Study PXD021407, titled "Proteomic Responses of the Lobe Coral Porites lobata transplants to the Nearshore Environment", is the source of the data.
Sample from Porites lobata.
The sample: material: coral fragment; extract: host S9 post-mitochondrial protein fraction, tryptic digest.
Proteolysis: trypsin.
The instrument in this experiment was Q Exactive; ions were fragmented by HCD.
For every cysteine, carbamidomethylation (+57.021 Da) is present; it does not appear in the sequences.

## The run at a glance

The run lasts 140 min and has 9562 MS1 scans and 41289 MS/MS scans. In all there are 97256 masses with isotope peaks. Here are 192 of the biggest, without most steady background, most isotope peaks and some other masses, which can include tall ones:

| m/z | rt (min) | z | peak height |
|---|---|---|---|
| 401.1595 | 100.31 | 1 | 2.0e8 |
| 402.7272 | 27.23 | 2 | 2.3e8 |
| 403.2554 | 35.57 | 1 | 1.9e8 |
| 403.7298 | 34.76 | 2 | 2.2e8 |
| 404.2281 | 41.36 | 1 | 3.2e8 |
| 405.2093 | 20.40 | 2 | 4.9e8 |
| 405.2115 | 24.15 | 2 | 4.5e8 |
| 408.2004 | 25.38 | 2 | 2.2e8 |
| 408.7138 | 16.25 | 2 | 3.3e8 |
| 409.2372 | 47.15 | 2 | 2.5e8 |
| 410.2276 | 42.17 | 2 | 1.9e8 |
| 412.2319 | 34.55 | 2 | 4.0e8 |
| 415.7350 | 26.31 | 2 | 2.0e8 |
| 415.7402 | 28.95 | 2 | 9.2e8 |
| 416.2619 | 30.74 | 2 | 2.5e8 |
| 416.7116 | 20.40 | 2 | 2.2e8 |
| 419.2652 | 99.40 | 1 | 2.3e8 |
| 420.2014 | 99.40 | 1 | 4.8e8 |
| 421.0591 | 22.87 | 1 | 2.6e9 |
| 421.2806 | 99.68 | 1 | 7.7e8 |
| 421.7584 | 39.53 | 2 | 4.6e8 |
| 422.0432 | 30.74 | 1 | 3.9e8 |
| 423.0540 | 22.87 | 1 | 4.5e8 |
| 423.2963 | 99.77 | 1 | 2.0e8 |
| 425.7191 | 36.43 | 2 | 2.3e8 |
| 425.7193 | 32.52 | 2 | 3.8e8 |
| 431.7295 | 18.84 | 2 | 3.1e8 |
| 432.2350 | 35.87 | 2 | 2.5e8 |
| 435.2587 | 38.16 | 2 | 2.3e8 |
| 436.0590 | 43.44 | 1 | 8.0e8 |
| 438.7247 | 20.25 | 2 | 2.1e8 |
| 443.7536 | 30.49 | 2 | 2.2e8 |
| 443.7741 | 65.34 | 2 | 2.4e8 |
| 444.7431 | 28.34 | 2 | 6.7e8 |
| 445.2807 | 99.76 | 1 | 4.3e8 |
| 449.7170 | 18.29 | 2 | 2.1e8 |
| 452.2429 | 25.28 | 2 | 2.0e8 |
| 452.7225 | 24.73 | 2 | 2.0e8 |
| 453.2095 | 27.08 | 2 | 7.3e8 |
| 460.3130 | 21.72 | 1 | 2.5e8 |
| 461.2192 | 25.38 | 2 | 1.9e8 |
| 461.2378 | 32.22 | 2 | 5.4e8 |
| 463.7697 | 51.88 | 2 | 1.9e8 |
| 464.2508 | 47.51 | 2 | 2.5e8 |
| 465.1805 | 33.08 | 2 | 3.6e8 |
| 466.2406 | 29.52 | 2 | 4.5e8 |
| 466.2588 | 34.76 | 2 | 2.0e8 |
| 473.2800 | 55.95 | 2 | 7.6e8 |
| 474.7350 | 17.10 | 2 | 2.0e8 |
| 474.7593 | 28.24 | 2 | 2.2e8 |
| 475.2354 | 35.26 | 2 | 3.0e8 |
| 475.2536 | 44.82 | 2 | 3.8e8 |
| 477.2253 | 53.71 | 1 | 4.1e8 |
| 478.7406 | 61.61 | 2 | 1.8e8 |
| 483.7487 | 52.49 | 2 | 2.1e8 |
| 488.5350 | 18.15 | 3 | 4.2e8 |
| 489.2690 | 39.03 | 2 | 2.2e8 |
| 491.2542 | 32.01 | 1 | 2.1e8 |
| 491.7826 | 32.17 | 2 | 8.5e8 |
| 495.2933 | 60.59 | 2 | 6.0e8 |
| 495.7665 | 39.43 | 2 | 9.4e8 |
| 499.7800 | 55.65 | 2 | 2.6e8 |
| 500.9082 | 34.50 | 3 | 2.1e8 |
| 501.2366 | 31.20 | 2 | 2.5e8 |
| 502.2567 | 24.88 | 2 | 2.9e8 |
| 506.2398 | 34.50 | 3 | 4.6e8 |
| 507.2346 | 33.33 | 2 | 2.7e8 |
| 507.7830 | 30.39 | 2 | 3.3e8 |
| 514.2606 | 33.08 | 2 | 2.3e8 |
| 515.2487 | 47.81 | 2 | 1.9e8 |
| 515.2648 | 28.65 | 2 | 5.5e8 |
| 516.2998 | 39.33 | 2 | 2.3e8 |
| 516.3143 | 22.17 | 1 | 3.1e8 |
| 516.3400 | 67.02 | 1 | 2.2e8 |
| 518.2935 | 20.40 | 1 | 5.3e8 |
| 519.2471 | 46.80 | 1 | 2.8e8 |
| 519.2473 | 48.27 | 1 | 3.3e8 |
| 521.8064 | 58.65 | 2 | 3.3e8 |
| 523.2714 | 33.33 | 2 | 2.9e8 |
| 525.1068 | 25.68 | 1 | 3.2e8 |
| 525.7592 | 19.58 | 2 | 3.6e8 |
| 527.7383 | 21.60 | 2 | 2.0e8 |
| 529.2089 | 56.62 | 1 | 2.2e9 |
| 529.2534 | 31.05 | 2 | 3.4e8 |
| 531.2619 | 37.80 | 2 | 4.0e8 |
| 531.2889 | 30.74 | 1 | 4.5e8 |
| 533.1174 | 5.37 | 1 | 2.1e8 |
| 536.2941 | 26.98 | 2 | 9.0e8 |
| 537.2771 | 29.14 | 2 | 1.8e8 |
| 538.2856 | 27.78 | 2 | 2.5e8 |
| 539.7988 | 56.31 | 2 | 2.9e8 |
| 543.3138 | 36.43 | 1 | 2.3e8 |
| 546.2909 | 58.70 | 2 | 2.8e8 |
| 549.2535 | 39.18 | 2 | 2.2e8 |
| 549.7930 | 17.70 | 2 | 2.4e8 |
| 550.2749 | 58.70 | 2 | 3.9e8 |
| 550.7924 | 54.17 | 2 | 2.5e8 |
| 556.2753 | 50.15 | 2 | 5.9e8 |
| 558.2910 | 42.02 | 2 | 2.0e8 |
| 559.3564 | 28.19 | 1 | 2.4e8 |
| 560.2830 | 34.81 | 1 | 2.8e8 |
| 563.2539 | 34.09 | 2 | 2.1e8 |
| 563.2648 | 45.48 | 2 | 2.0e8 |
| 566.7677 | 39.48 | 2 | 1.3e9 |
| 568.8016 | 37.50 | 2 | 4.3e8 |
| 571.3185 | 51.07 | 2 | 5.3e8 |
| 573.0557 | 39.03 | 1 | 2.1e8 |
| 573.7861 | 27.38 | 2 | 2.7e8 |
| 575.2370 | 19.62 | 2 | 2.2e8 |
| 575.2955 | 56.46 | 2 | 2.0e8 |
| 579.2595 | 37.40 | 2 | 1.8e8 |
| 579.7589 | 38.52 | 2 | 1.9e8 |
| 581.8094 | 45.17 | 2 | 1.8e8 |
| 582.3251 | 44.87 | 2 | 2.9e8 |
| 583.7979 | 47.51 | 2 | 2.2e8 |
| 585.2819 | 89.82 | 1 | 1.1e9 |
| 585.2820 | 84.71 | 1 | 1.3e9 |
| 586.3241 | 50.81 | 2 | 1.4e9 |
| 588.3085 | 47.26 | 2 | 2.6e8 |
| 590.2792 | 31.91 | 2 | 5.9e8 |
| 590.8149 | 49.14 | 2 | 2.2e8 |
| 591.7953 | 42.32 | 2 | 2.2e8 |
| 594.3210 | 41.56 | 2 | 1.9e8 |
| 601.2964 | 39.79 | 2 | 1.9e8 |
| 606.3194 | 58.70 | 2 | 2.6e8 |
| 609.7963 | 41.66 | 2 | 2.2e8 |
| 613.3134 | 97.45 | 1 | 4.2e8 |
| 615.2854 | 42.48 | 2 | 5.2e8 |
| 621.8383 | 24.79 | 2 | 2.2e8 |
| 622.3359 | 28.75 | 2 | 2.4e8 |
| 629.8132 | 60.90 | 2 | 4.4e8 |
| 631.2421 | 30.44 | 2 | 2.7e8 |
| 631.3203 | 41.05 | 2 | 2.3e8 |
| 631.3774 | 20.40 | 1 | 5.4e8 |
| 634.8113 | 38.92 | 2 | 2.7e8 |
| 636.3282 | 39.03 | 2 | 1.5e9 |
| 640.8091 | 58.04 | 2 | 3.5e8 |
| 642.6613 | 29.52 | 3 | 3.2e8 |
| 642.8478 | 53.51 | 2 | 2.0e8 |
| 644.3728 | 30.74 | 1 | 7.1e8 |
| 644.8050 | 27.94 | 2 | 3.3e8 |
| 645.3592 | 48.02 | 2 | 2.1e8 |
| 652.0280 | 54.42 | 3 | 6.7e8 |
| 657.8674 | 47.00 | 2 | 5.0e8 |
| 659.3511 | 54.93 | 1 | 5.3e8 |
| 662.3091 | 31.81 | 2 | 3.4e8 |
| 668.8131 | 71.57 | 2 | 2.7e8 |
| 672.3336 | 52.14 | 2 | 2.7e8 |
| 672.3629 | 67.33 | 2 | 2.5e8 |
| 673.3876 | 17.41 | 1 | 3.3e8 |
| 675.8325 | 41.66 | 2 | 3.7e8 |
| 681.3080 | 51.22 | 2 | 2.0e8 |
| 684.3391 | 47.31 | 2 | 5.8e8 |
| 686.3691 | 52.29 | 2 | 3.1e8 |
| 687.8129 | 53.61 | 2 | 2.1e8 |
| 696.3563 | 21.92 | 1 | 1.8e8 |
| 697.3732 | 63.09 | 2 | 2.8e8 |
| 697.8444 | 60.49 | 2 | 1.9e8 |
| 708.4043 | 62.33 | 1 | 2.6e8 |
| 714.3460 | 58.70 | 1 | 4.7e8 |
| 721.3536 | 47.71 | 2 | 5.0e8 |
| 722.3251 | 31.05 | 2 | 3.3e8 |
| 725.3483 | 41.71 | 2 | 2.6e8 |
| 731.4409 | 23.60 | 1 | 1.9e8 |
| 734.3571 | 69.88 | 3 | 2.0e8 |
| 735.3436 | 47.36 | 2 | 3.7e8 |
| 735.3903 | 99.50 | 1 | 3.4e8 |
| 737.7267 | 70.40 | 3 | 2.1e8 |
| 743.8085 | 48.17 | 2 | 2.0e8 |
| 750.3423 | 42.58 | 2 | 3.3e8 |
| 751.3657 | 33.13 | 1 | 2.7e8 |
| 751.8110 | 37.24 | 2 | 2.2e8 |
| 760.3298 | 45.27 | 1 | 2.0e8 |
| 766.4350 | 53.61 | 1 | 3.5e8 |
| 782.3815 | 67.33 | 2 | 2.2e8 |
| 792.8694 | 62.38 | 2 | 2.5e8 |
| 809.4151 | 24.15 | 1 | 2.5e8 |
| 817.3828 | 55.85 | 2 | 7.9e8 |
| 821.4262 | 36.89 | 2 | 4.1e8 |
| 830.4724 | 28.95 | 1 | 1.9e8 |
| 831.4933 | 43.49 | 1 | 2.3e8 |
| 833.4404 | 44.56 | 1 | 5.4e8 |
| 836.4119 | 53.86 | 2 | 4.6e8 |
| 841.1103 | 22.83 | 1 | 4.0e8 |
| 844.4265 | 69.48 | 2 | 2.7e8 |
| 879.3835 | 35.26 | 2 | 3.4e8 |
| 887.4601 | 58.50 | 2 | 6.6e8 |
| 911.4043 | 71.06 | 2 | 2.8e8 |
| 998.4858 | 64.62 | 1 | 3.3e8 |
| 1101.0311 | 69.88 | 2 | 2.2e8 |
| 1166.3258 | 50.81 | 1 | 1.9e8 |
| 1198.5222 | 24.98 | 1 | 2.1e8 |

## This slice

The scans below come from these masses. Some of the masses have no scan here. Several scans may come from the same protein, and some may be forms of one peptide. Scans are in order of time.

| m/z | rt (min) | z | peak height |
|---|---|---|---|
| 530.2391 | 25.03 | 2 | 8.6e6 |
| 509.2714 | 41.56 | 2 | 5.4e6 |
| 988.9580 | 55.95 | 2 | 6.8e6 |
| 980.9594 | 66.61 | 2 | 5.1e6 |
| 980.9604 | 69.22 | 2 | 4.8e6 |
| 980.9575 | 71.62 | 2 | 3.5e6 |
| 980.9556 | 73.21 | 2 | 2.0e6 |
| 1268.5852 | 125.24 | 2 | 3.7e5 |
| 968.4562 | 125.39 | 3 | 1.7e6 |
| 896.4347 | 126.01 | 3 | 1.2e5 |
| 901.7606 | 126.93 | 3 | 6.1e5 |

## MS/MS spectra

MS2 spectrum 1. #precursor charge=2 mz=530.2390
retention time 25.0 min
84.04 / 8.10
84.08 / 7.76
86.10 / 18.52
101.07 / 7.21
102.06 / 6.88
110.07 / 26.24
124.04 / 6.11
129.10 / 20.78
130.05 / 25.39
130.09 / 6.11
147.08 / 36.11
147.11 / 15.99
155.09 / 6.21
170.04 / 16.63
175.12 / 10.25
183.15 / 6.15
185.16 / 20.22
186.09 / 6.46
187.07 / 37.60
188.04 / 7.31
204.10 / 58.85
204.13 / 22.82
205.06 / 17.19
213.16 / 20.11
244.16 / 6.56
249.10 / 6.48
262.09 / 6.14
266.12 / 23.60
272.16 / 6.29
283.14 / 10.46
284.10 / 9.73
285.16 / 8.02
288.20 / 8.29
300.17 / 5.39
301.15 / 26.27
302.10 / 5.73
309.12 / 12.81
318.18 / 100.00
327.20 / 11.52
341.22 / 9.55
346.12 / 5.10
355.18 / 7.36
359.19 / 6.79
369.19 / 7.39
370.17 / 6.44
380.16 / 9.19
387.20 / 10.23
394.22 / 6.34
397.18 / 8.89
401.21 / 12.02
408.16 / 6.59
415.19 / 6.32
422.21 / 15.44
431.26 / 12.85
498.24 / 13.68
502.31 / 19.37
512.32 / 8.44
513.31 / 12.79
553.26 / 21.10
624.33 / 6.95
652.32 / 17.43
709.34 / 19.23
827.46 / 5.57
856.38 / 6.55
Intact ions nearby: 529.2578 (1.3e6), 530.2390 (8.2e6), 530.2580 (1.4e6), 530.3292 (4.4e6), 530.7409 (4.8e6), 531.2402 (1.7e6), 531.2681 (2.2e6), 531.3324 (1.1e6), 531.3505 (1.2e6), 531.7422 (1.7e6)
Explained peaks: 147.08 y1 +Q, 204.10 y2 +G, 408.16 y4 +GM[Oxidation], 266.12 b2 +HQ, 422.21 b4 +GV, 553.26 b5 +M, 652.32 b6 +V, 709.34 b7 +G, 355.18 b7++, 856.38 b8 +M[Oxidation], 130.05 y1-NH3, 186.09 y2-H2O, 187.07 y2-NH3, 249.10 b2-NH3, 394.22 a4, 624.33 a6, 498.24 precursor-CH4SO++, 262.09 internal GM[Oxidation]G, 285.16 internal QGV, 84.04 Q-NH3 immonium, 101.07 Q immonium, 110.07 H immonium
ID: HQGVMVGM[Oxidation]GQ (very strong, 99%)

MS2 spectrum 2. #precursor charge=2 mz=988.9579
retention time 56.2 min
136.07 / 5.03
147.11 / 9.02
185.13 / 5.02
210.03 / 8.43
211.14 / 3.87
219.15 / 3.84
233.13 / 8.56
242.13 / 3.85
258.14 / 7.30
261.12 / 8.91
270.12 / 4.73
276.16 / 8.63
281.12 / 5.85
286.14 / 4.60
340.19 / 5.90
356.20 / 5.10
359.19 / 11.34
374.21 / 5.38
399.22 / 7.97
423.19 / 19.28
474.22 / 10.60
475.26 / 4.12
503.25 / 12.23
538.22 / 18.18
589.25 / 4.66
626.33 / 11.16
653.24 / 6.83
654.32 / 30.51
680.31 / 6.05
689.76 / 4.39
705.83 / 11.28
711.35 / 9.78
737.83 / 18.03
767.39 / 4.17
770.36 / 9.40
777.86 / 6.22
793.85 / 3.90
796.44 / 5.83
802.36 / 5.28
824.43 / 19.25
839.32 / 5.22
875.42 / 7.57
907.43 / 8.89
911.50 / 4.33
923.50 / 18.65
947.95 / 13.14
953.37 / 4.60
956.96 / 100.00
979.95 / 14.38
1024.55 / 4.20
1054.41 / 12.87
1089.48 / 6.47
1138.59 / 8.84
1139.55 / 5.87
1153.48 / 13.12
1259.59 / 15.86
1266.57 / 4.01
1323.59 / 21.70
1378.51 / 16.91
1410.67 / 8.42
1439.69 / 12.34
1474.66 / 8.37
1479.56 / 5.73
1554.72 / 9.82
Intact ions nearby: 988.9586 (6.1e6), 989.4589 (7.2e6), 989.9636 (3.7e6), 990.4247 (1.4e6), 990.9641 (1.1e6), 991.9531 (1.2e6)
Explained peaks: 147.11 y1 +K, 276.16 y2 +E, 423.19 y3 +M[Oxidation], 1474.66 y12, 737.83 y12++, 802.36 y13++ +E, 907.43 y15++ +PI, 261.12 b2 +YP, 374.21 b3 +I, 503.25 b4 +E, 1554.72 b13, 777.86 b13++, 258.14 y2-H2O, 359.19 y3-CH4SO, 1410.67 y12-CH4SO, 705.83 y12-CH4SO++, 770.36 y13-CH4SO++, 875.42 y15-CH4SO++, 356.20 b3-H2O, 233.13 a2, 475.26 a4, 956.96 precursor-CH4SO++, 979.95 precursor-H2O++, 340.19 internal PIE, 136.07 Y immonium
ID: YPIEHGIVTNWDEM[Oxidation]EK (moderate, 65%); or YPIEHGIVTNWEDM[Oxidation]EK (very weak, 15%)

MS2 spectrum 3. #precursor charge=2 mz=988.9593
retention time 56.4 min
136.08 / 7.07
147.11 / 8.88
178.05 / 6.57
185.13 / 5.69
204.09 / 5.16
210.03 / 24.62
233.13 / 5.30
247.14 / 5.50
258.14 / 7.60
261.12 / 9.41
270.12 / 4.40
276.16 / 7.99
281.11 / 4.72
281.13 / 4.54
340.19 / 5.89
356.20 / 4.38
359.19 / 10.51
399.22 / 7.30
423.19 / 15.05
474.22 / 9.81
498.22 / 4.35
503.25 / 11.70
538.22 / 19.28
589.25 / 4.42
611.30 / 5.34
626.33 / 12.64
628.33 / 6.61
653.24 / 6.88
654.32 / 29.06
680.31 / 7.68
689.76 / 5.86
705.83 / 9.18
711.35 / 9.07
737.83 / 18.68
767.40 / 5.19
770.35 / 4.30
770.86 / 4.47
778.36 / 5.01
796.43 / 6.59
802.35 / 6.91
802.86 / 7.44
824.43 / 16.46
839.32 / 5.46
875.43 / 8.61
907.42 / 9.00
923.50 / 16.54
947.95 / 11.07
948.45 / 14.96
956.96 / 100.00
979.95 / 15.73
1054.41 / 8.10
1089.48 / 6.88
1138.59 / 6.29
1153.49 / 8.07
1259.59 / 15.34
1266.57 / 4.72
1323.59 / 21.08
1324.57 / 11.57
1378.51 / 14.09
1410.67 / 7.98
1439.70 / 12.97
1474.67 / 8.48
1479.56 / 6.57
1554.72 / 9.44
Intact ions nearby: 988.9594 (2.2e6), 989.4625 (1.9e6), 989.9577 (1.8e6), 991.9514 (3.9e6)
Explained peaks: 147.11 y1 +K, 276.16 y2 +E, 423.19 y3 +M[Oxidation], 1474.67 y12, 737.83 y12++, 802.35 y13++ +E, 907.42 y15++ +PI, 261.12 b2 +YP, 503.25 b4 +IE, 1554.72 b13, 258.14 y2-H2O, 359.19 y3-CH4SO, 1410.67 y12-CH4SO, 705.83 y12-CH4SO++, 770.35 y13-CH4SO++, 875.43 y15-CH4SO++, 356.20 b3-H2O, 233.13 a2, 956.96 precursor-CH4SO++, 979.95 precursor-H2O++, 340.19 internal PIE, 136.08 Y immonium, 770.86 y13-CH4SO++ M+1, 802.86 y13++ M+1
ID: YPIEHGIVTNWDEM[Oxidation]EK (moderate, 65%); or YPIEHGIVTNWEDM[Oxidation]EK (very weak, 10%)

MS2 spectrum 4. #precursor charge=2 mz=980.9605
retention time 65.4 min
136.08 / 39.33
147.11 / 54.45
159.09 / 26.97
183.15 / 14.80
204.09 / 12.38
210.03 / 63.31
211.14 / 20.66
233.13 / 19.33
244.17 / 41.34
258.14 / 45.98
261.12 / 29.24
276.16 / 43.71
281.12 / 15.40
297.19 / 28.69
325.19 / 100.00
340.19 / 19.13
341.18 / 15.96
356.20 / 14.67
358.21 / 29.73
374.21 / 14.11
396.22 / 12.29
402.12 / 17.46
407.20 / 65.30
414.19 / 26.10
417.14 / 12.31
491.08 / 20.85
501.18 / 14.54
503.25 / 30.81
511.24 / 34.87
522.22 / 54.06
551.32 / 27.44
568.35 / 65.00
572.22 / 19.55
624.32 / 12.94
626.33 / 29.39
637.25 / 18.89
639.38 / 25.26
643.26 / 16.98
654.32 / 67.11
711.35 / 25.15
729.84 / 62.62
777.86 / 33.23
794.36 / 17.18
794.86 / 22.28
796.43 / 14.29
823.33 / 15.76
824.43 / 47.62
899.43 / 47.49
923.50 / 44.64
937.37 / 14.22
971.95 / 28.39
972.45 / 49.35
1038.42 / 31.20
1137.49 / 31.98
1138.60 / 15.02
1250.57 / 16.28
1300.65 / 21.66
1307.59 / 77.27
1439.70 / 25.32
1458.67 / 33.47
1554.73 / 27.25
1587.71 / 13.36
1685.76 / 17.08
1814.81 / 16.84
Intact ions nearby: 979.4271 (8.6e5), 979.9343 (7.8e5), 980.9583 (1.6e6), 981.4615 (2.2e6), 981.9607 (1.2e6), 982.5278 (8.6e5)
Explained peaks: 147.11 y1 +K, 276.16 y2 +E, 407.20 y3 +M, 1458.67 y12, 729.84 y12++, 1587.71 y13 +E, 794.36 y13++, 899.43 y15++ +PI, 261.12 b2 +YP, 374.21 b3 +I, 503.25 b4 +E, 1554.73 b13, 777.86 b13++, 1685.76 b14 +M, 1814.81 b15 +E, 258.14 y2-H2O, 356.20 b3-H2O, 233.13 a2, 971.95 precursor-H2O++, 972.45 precursor-NH3++, 340.19 internal PIE, 136.08 Y immonium, 159.09 W immonium, 794.86 y13++ M+1
ID: YPIEHGIVTNWDEMEK (moderate, 65%); or YPIEHGIVTNWEDMEK (very weak, 20%)

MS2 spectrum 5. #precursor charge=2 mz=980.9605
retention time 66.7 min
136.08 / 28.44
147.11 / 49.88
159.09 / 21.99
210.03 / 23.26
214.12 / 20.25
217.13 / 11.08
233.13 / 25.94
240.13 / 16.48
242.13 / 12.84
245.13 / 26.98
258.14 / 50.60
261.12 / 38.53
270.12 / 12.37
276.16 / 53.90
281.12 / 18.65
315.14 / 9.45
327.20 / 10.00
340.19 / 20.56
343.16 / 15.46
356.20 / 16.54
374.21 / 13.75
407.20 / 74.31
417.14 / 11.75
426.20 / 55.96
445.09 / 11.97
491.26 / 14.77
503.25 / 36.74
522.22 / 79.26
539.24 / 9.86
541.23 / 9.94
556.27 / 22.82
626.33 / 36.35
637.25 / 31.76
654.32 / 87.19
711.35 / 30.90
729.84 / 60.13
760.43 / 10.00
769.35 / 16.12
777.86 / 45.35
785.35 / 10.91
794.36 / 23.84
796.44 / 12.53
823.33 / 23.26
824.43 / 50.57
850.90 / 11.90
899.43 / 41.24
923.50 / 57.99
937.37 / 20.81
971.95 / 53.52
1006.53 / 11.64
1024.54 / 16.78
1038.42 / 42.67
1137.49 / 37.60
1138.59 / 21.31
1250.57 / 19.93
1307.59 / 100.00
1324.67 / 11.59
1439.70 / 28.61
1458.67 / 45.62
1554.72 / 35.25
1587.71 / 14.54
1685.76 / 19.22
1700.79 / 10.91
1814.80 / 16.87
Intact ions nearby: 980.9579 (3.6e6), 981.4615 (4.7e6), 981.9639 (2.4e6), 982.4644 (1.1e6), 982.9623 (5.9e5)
Explained peaks: 147.11 y1 +K, 276.16 y2 +E, 407.20 y3 +M, 1458.67 y12, 729.84 y12++, 1587.71 y13 +E, 794.36 y13++, 1700.79 y14 +I, 850.90 y14++, 899.43 y15++ +P, 261.12 b2 +YP, 374.21 b3 +I, 503.25 b4 +E, 1554.72 b13, 777.86 b13++, 1685.76 b14 +M, 1814.80 b15 +E, 258.14 y2-H2O, 785.35 y13-H2O++, 356.20 b3-H2O, 769.35 b13-NH3++, 233.13 a2, 971.95 precursor-H2O++, 340.19 internal PIE, 136.08 Y immonium, 159.09 W immonium
ID: YPIEHGIVTNWDEMEK (weak, 45%); or YPIEHGIVTNWEDMEK (weak, 40%)

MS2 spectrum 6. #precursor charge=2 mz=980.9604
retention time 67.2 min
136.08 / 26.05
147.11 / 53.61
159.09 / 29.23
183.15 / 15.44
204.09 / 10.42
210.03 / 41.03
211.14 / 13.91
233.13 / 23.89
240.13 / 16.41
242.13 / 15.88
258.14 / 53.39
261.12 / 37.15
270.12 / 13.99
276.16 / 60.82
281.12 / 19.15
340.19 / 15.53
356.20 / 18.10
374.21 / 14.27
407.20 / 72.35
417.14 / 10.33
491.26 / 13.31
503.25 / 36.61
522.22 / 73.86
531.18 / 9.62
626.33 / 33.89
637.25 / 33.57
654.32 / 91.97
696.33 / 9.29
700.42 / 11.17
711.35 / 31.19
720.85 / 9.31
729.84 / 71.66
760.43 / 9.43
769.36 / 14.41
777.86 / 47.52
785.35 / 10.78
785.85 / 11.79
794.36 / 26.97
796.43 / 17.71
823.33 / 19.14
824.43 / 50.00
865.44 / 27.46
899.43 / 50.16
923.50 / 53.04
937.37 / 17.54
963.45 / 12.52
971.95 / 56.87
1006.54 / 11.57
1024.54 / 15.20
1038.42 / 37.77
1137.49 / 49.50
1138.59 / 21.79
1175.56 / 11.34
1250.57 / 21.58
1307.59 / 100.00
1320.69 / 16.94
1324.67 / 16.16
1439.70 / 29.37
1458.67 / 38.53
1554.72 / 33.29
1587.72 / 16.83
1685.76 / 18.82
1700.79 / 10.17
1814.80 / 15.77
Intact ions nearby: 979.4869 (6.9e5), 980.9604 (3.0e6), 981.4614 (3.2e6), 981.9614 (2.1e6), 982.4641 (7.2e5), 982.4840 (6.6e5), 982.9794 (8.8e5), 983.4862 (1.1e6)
Explained peaks: 147.11 y1 +K, 276.16 y2 +E, 407.20 y3 +M, 1458.67 y12, 729.84 y12++, 1587.72 y13 +E, 794.36 y13++, 1700.79 y14 +I, 899.43 y15++ +P, 261.12 b2 +YP, 374.21 b3 +I, 503.25 b4 +E, 1554.72 b13, 777.86 b13++, 1685.76 b14 +M, 1814.80 b15 +E, 258.14 y2-H2O, 785.35 y13-H2O++, 785.85 y13-NH3++, 356.20 b3-H2O, 769.36 b13-NH3++, 233.13 a2, 971.95 precursor-H2O++, 183.15 internal PI-CO, 211.14 internal PI, 340.19 internal PIE, 136.08 Y immonium, 159.09 W immonium
ID: YPIEHGIVTNWDEMEK (weak, 55%); or YPIEHGIVTNWEDMEK (very weak, 30%)

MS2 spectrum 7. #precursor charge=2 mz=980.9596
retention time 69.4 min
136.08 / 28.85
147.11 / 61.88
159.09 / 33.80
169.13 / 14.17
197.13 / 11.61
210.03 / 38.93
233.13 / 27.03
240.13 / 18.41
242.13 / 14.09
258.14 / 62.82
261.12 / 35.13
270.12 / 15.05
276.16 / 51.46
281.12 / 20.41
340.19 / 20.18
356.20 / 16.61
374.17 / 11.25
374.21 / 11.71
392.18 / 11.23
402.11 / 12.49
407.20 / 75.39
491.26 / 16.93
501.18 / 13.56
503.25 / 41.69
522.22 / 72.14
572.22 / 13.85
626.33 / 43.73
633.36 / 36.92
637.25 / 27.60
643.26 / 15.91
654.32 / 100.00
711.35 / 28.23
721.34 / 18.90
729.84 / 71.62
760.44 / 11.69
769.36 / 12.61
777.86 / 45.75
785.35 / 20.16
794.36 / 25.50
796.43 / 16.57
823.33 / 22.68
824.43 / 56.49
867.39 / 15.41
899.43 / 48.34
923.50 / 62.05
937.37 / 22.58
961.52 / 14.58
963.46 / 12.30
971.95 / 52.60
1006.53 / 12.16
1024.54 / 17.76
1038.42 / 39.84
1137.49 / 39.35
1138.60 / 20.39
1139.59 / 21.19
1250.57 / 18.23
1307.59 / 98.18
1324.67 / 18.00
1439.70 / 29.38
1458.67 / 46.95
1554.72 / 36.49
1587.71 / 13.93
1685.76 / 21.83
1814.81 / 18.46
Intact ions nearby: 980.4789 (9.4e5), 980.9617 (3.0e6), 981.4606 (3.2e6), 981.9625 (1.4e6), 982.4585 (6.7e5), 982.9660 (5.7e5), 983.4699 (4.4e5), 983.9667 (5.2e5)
Explained peaks: 147.11 y1 +K, 276.16 y2 +E, 407.20 y3 +M, 1458.67 y12, 729.84 y12++, 1587.71 y13 +E, 794.36 y13++, 899.43 y15++ +PI, 261.12 b2 +YP, 374.21 b3 +I, 503.25 b4 +E, 1554.72 b13, 777.86 b13++, 1685.76 b14 +M, 1814.81 b15 +E, 258.14 y2-H2O, 785.35 y13-H2O++, 356.20 b3-H2O, 769.36 b13-NH3++, 233.13 a2, 971.95 precursor-H2O++, 340.19 internal PIE, 136.08 Y immonium, 159.09 W immonium
ID: YPIEHGIVTNWDEMEK (weak, 45%); or YPIEHGIVTNWEDMEK (weak, 40%)

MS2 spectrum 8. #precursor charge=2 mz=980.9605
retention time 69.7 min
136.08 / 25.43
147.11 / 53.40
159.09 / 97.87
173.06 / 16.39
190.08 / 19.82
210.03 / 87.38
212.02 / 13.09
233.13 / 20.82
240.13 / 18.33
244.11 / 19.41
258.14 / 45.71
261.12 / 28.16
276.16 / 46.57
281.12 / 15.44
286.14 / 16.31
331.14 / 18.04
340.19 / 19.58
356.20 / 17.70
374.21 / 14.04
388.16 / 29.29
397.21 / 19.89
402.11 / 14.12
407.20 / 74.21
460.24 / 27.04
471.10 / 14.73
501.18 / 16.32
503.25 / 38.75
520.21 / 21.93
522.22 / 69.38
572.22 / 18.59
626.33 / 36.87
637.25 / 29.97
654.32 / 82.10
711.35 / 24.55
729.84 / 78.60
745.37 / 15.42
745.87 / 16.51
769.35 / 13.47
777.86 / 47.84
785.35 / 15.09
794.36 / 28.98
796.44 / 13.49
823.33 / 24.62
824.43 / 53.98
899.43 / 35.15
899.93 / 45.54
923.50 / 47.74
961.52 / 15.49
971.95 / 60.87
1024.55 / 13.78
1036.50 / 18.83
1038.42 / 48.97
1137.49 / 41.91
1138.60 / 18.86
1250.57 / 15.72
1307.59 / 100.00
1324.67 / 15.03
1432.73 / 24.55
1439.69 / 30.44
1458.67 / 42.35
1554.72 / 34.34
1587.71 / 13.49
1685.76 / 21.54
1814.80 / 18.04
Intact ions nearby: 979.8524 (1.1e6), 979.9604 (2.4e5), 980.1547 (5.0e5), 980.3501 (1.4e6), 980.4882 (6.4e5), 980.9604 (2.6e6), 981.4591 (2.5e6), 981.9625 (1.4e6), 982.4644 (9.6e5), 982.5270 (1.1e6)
Explained peaks: 147.11 y1 +K, 276.16 y2 +E, 407.20 y3 +M, 1458.67 y12, 729.84 y12++, 1587.71 y13 +E, 794.36 y13++, 899.43 y15++ +PI, 261.12 b2 +YP, 374.21 b3 +I, 503.25 b4 +E, 1554.72 b13, 777.86 b13++, 1685.76 b14 +M, 1814.80 b15 +E, 258.14 y2-H2O, 785.35 y13-H2O++, 356.20 b3-H2O, 769.35 b13-NH3++, 233.13 a2, 971.95 precursor-H2O++, 340.19 internal PIE, 136.08 Y immonium, 159.09 W immonium, 899.93 y15++ M+1
ID: YPIEHGIVTNWDEMEK (weak, 55%); or YPIEHGIVTNWEDMEK (very weak, 25%)

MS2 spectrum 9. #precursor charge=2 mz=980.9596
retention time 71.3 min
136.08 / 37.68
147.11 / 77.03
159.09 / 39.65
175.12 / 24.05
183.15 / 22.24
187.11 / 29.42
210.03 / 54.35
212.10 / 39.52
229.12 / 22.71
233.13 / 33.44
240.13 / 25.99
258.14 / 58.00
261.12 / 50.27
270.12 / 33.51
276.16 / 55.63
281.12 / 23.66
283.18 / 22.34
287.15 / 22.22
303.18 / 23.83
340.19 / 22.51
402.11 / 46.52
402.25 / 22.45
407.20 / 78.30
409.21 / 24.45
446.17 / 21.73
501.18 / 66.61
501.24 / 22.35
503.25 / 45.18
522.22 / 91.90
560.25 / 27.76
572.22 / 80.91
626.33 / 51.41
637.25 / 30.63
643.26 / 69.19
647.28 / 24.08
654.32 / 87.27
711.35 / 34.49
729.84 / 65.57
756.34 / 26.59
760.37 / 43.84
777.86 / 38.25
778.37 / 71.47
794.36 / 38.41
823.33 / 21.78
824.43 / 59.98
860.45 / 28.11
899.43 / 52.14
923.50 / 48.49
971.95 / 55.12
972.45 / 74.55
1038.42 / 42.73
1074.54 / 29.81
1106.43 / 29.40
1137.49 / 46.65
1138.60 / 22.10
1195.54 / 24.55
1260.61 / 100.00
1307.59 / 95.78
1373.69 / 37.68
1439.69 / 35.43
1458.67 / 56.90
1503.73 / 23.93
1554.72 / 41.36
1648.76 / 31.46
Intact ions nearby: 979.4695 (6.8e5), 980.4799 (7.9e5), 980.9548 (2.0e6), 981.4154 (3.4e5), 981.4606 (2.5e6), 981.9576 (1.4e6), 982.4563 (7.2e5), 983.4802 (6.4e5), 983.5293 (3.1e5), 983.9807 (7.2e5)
Explained peaks: 147.11 y1 +K, 276.16 y2 +E, 407.20 y3 +M, 1458.67 y12, 729.84 y12++, 794.36 y13++ +E, 899.43 y15++ +PI, 261.12 b2 +YP, 503.25 b4 +IE, 1554.72 b13, 777.86 b13++, 258.14 y2-H2O, 233.13 a2, 971.95 precursor-H2O++, 972.45 precursor-NH3++, 340.19 internal PIE, 501.24 internal VTNW, 136.08 Y immonium, 159.09 W immonium, 778.37 b13++ M+1
ID: YPIEHGIVTNWDEMEK (moderate, 70%); or YPIEHGIVTNWEDMEK (very weak, 10%)

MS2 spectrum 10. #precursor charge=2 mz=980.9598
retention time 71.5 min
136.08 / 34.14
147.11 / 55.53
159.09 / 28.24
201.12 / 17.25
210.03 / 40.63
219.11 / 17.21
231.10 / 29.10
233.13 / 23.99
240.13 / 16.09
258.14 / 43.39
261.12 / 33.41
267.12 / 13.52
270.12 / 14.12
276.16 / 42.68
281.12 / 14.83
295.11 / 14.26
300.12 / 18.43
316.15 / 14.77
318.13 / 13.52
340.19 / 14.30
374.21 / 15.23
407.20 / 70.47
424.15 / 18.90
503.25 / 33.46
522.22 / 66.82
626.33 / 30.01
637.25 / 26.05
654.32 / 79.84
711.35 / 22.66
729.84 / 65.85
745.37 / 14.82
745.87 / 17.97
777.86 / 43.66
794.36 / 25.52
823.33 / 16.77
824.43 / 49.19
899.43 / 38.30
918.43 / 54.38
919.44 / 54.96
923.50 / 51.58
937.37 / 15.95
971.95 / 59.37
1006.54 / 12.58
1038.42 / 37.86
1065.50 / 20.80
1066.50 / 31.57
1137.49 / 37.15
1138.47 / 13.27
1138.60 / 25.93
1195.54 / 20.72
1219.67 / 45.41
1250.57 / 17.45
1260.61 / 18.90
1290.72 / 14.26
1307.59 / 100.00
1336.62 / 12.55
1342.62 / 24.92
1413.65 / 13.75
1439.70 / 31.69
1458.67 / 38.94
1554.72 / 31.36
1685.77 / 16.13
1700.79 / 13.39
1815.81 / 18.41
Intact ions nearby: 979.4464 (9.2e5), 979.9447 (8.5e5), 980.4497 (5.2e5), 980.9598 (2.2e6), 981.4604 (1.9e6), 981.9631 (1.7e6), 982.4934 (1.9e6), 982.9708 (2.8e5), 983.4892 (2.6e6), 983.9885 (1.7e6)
Explained peaks: 147.11 y1 +K, 276.16 y2 +E, 407.20 y3 +M, 1458.67 y12, 729.84 y12++, 794.36 y13++ +E, 1700.79 y14 +I, 899.43 y15++ +P, 261.12 b2 +YP, 374.21 b3 +I, 503.25 b4 +E, 1554.72 b13, 777.86 b13++, 1685.77 b14 +M, 258.14 y2-H2O, 233.13 a2, 971.95 precursor-H2O++, 340.19 internal PIE, 136.08 Y immonium, 159.09 W immonium
ID: YPIEHGIVTNWDEMEK (weak, 60%); or YPIEHGIVTNWEDMEK (very weak, 25%)

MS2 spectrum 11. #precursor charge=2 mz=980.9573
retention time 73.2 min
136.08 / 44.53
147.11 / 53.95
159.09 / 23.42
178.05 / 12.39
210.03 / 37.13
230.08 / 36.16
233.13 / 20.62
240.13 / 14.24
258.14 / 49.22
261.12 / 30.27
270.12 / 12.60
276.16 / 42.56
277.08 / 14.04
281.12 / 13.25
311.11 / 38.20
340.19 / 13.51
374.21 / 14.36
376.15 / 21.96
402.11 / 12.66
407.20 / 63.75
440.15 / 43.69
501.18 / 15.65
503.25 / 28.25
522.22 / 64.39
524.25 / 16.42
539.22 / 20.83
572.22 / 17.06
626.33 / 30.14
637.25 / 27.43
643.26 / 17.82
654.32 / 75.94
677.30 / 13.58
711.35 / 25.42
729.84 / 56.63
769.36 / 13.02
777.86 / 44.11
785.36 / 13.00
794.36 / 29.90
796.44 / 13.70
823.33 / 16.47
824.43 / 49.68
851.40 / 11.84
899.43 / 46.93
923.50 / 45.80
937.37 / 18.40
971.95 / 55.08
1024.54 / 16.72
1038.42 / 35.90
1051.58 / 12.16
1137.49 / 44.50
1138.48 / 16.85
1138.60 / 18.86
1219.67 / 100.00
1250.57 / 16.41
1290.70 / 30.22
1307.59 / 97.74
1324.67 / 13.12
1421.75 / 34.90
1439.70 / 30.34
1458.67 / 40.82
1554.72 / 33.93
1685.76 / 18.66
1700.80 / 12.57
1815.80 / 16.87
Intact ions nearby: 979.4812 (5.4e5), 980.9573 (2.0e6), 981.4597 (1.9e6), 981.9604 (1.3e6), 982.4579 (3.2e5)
Explained peaks: 147.11 y1 +K, 276.16 y2 +E, 407.20 y3 +M, 1458.67 y12, 729.84 y12++, 794.36 y13++ +E, 1700.80 y14 +I, 899.43 y15++ +P, 261.12 b2 +YP, 374.21 b3 +I, 503.25 b4 +E, 1554.72 b13, 777.86 b13++, 1685.76 b14 +M, 258.14 y2-H2O, 785.36 y13-H2O++, 769.36 b13-NH3++, 233.13 a2, 971.95 precursor-H2O++, 340.19 internal PIE, 136.08 Y immonium, 159.09 W immonium
ID: YPIEHGIVTNWDEMEK (weak, 55%); or YPIEHGIVTNWEDMEK (very weak, 20%)

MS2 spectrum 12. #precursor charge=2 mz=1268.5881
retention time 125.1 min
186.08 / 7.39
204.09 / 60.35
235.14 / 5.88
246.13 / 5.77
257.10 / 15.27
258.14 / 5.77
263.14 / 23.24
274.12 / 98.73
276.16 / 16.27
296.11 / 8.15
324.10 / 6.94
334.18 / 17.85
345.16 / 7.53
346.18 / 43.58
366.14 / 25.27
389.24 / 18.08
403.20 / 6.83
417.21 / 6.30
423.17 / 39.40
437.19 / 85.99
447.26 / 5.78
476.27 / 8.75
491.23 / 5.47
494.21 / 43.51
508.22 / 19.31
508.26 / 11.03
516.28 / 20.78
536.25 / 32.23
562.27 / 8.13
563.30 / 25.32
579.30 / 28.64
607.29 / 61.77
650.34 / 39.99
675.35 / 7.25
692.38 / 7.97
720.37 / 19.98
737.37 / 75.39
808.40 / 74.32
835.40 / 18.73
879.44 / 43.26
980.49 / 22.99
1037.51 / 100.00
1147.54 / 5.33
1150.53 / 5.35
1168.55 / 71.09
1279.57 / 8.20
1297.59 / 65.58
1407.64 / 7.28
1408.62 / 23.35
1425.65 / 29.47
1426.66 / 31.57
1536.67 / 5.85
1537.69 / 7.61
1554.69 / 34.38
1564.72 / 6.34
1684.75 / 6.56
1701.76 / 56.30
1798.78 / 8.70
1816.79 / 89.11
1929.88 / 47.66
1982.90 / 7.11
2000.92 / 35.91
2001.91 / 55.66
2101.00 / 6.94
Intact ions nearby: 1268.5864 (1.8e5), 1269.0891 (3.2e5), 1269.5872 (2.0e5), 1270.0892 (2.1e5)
Explained peaks: 276.16 y2 +EK, 389.24 y3 +L, 476.27 y4 +S, 563.30 y5 +S, 650.34 y6 +S, 737.37 y7 +S, 808.40 y8 +A, 879.44 y9 +A, 980.49 y10 +T, 1037.51 y11 +G, 1168.55 y12 +M, 1297.59 y13 +E, 1425.65 y14 +Q, 1554.69 y15 +E, 1701.76 y16 +F, 1816.79 y17 +D, 1929.88 y18 +L, 2000.92 y19 +A, 274.12 b2 +LC, 437.19 b3 +Y, 536.25 b4 +V, 607.29 b5 +A, 720.37 b6 +L, 835.40 b7 +D, 258.14 y2-H2O, 1150.53 y12-H2O, 1407.64 y14-H2O, 1408.62 y14-NH3, 1536.67 y15-H2O, 1684.75 y16-NH3, 1798.78 y17-H2O, 1982.90 y19-H2O, 246.13 a2, 508.26 a4, 579.30 a5, 692.38 a6, 235.14 internal YV-CO, 263.14 internal YV, 296.11 internal CY-CO, 324.10 internal CY, 334.18 internal YVA, 423.17 internal CYV, 447.26 internal YVAL, 494.21 internal CYVA, 1426.66 y14 M+1, 2001.91 y19 M+1
ID: LCYVALDFEQEMGTAASSSSLEK (very strong, 99%)

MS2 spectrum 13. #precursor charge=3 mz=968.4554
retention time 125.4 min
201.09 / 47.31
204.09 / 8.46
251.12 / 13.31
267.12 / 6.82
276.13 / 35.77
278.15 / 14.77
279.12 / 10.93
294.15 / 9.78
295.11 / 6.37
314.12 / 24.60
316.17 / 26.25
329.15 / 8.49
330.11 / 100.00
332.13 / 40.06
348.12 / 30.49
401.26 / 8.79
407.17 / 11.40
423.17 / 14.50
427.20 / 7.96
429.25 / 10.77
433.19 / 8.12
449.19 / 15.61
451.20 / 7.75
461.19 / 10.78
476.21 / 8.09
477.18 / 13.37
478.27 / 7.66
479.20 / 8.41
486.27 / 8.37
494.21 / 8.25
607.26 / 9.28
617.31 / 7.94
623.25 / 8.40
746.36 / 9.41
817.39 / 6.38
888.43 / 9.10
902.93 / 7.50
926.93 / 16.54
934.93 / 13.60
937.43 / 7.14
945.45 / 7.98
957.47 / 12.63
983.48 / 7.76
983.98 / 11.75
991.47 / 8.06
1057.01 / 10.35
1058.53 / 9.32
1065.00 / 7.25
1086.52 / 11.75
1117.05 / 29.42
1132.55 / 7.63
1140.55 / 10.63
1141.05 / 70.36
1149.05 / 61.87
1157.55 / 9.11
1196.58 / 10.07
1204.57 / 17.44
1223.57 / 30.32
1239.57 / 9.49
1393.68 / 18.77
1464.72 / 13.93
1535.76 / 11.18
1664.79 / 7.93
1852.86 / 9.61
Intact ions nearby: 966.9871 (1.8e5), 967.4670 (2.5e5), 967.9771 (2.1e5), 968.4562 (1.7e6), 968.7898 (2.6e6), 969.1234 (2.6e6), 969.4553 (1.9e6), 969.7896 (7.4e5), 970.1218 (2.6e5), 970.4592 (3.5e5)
Explained peaks: 278.15 y2 +MK, 478.27 y4 +SI, 957.47 y8, 1086.52 y9 +E, 1223.57 y10 +H, 1393.68 y12 +GI, 1464.72 y13 +A, 1535.76 y14 +A, 1664.79 y15 +E, 1852.86 y17 +GM, 926.93 y17++, 983.48 y18++ +L, 1057.01 y19++ +F, 1149.05 y21++ +P[Oxidation]A, 201.09 b2 +EA, 332.13 b3 +M, 479.20 b4 +F, 607.26 b5 +Q, 1140.55 y21-NH3++, 1204.57 y22-NH3++, 314.12 b3-H2O, 461.19 b4-H2O, 451.20 a4, 329.15 internal EAAG, 407.17 internal MFQ, 983.98 y18++ M+1
ID: EAMFQP[Oxidation]AFLGMEAAGIHETTYNSIMK (moderate, 65%); or EAM[Oxidation]FQPAFLGMEAAGIHETTYNSIMK (very weak, 15%); or EAMFQPAFLGM[Oxidation]EAAGIHETTYNSIMK (very weak, 15%)

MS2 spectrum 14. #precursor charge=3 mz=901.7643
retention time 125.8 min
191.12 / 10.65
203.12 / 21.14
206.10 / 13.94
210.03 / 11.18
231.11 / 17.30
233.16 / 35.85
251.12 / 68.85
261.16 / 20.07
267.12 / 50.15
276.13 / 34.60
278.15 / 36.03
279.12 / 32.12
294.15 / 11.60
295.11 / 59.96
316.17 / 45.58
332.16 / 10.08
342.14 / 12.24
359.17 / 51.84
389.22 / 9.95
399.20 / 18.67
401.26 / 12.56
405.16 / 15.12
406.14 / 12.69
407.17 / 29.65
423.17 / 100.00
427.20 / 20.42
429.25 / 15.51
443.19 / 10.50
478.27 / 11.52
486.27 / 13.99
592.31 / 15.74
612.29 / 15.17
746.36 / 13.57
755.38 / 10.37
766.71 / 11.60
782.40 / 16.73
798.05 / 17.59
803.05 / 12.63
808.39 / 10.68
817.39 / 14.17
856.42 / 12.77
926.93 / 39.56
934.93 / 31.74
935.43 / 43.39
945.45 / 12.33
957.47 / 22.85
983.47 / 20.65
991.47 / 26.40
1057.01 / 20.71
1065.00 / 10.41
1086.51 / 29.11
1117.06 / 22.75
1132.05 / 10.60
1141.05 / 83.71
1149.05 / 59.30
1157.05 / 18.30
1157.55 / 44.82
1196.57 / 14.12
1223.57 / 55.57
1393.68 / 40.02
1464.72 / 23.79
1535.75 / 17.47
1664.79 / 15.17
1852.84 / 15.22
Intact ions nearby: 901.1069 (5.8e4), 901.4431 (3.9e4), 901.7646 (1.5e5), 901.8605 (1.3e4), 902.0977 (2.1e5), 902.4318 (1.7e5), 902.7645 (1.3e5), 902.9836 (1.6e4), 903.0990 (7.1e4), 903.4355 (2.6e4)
Explained peaks: 278.15 y2 +MK, 478.27 y4 +SI, 592.31 y5 +N, 755.38 y6 +Y, 856.42 y7 +T, 957.47 y8 +T, 1086.51 y9 +E, 1223.57 y10 +H, 612.29 y10++, 1393.68 y12 +GI, 1464.72 y13 +A, 1535.75 y14 +A, 1664.79 y15 +E, 1852.84 y17 +GM, 926.93 y17++, 983.47 y18++ +L, 1057.01 y19++ +F, 1141.05 y21++ +PA, 295.11 b2 +M[Oxidation]F, 423.17 b3 +Q, 1132.05 y21-H2O++, 1196.57 y22-NH3++, 231.11 b2-CH4SO, 359.17 b3-CH4SO, 405.16 b3-H2O, 406.14 b3-NH3, 267.12 a2, 233.16 internal FL-CO, 261.16 internal FL, 276.13 internal FQ, 316.17 internal PAF, 389.22 internal AFLG, 429.25 internal PAFL, 486.27 internal PAFLG
ID: M[Oxidation]FQPAFLGMEAAGIHETTYNSIMK (strong, 90%)

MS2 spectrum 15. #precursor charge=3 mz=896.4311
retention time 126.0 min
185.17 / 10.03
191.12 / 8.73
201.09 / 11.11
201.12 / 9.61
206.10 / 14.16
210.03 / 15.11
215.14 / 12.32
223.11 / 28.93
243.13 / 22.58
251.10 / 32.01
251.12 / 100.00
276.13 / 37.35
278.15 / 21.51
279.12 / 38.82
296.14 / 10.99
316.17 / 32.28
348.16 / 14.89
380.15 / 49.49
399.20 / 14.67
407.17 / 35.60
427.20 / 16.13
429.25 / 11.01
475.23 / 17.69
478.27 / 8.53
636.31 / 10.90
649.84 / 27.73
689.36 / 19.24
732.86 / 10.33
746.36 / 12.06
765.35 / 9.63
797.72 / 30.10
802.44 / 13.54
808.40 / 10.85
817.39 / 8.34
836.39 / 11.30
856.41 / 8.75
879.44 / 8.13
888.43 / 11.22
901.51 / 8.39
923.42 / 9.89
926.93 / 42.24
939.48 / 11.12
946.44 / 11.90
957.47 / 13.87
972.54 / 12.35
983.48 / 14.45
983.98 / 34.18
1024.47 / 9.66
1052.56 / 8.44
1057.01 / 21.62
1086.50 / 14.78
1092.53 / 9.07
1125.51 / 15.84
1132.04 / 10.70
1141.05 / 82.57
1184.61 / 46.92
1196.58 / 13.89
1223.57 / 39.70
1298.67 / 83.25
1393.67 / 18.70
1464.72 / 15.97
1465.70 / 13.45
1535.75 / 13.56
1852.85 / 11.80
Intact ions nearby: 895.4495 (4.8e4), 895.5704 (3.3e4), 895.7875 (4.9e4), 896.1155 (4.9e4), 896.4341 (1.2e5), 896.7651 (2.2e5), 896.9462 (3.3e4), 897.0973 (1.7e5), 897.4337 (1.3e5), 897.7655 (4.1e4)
Against scan 14, the neutral mass is about 16.00 Da lighter. The peaks in common include that scan's y8, y12, y14, y17, y17++, y18++, y19++ and y21++. Moved by the same mass: that scan's b2 to 279.12, b3 to 407.17.
Explained peaks: 278.15 y2 +MK, 478.27 y4 +SI, 957.47 y8, 1393.67 y12, 732.86 y13++ +A, 1535.75 y14 +A, 1852.85 y17 +GME, 926.93 y17++, 983.48 y18++ +L, 1057.01 y19++ +F, 1092.53 y20++ +A, 1141.05 y21++ +P, 279.12 b2 +MF, 407.17 b3 +Q, 1132.04 y21-H2O++, 251.12 a2, 201.09 internal EA, 201.12 internal SI, 276.13 internal FQ, 316.17 internal PAF, 429.25 internal PAFL
ID: MFQPAFLGMEAAGIHETTYNSIMK (very strong, 99%)

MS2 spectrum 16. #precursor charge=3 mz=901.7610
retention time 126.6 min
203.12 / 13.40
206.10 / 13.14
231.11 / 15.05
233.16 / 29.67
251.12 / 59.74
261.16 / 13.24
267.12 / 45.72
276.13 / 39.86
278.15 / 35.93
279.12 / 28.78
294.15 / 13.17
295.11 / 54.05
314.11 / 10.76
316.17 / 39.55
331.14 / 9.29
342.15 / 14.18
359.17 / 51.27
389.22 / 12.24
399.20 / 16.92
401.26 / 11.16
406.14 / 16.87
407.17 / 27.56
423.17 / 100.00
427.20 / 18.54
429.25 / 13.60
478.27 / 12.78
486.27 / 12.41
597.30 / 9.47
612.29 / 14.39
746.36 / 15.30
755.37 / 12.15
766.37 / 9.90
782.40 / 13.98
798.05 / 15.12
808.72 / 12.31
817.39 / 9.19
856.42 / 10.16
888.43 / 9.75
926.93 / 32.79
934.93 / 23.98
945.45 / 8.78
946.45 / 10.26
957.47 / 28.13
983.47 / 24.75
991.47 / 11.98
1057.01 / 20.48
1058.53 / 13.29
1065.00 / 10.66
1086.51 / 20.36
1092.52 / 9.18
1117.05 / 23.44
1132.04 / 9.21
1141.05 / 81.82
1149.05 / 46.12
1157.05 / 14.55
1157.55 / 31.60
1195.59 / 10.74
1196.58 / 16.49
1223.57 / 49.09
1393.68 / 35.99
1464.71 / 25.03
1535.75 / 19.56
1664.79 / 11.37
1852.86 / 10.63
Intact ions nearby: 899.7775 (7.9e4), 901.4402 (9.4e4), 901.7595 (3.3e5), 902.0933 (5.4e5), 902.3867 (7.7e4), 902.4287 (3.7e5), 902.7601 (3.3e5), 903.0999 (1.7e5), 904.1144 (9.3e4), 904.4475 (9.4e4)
Same precursor as scan 14. Shared peaks include scan 14's y13, y14, y15, y17, y17++, y18++, y19++ and y21++.
Explained peaks: 278.15 y2 +MK, 478.27 y4 +SI, 755.37 y6 +YN, 856.42 y7 +T, 957.47 y8 +T, 1086.51 y9 +E, 1223.57 y10 +H, 612.29 y10++, 1393.68 y12 +GI, 1464.71 y13 +A, 1535.75 y14 +A, 1664.79 y15 +E, 1852.86 y17 +GM, 926.93 y17++, 983.47 y18++ +L, 1057.01 y19++ +F, 1092.52 y20++ +A, 1141.05 y21++ +P, 295.11 b2 +M[Oxidation]F, 423.17 b3 +Q, 1132.04 y21-H2O++, 1196.58 y22-NH3++, 231.11 b2-CH4SO, 359.17 b3-CH4SO, 406.14 b3-NH3, 267.12 a2, 233.16 internal FL-CO, 261.16 internal FL, 276.13 internal FQ, 316.17 internal PAF, 389.22 internal AFLG, 429.25 internal PAFL, 486.27 internal PAFLG
ID: M[Oxidation]FQPAFLGMEAAGIHETTYNSIMK (strong, 95%); or MFQP[Oxidation]AFLGMEAAGIHETTYNSIMK (very weak, 5%)

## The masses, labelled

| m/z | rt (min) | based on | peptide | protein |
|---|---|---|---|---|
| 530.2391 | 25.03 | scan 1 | HQGVMVGM[Oxidation]GQ | Actin (A0ABN8MVY4) |
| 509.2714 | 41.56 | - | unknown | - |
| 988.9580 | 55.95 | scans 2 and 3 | YPIEHGIVTNWDEM[Oxidation]EK (uncertain) | Actin (A0ABN8MVY4), if the peptide is right |
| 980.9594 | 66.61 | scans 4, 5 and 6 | YPIEHGIVTNWDEMEK (uncertain) | Actin (A0ABN8MVY4), if the peptide is right |
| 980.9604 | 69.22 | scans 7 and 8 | YPIEHGIVTNWDEMEK (uncertain) | Actin (A0ABN8MVY4), if the peptide is right |
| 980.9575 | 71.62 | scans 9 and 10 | YPIEHGIVTNWDEMEK (uncertain) | Actin (A0ABN8MVY4), if the peptide is right |
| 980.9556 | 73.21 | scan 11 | YPIEHGIVTNWDEMEK (uncertain) | Actin (A0ABN8MVY4), if the peptide is right |
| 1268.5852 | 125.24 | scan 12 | LCYVALDFEQEMGTAASSSSLEK | a variant or close relative of Actin (A0ABN8MVY4) |
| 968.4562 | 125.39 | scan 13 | EAMFQP[Oxidation]AFLGMEAAGIHETTYNSIMK (site uncertain) | a variant or close relative of Actin (A0ABN8MVY4) |
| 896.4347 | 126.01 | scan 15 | MFQPAFLGMEAAGIHETTYNSIMK | a variant or close relative of Actin (A0ABN8MVY4) |
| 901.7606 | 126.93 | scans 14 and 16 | M[Oxidation]FQPAFLGMEAAGIHETTYNSIMK (site uncertain) | a variant or close relative of Actin (A0ABN8MVY4) |

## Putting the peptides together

- Scans 1, 12, 13, 14, 15 and 16: 4 peptides of Actin (PLOB_00035837, A0ABN8MVY4) or of its close relatives. Scans 2, 3, 4, 5, 6, 7, 8, 9, 10 and 11 may belong here too.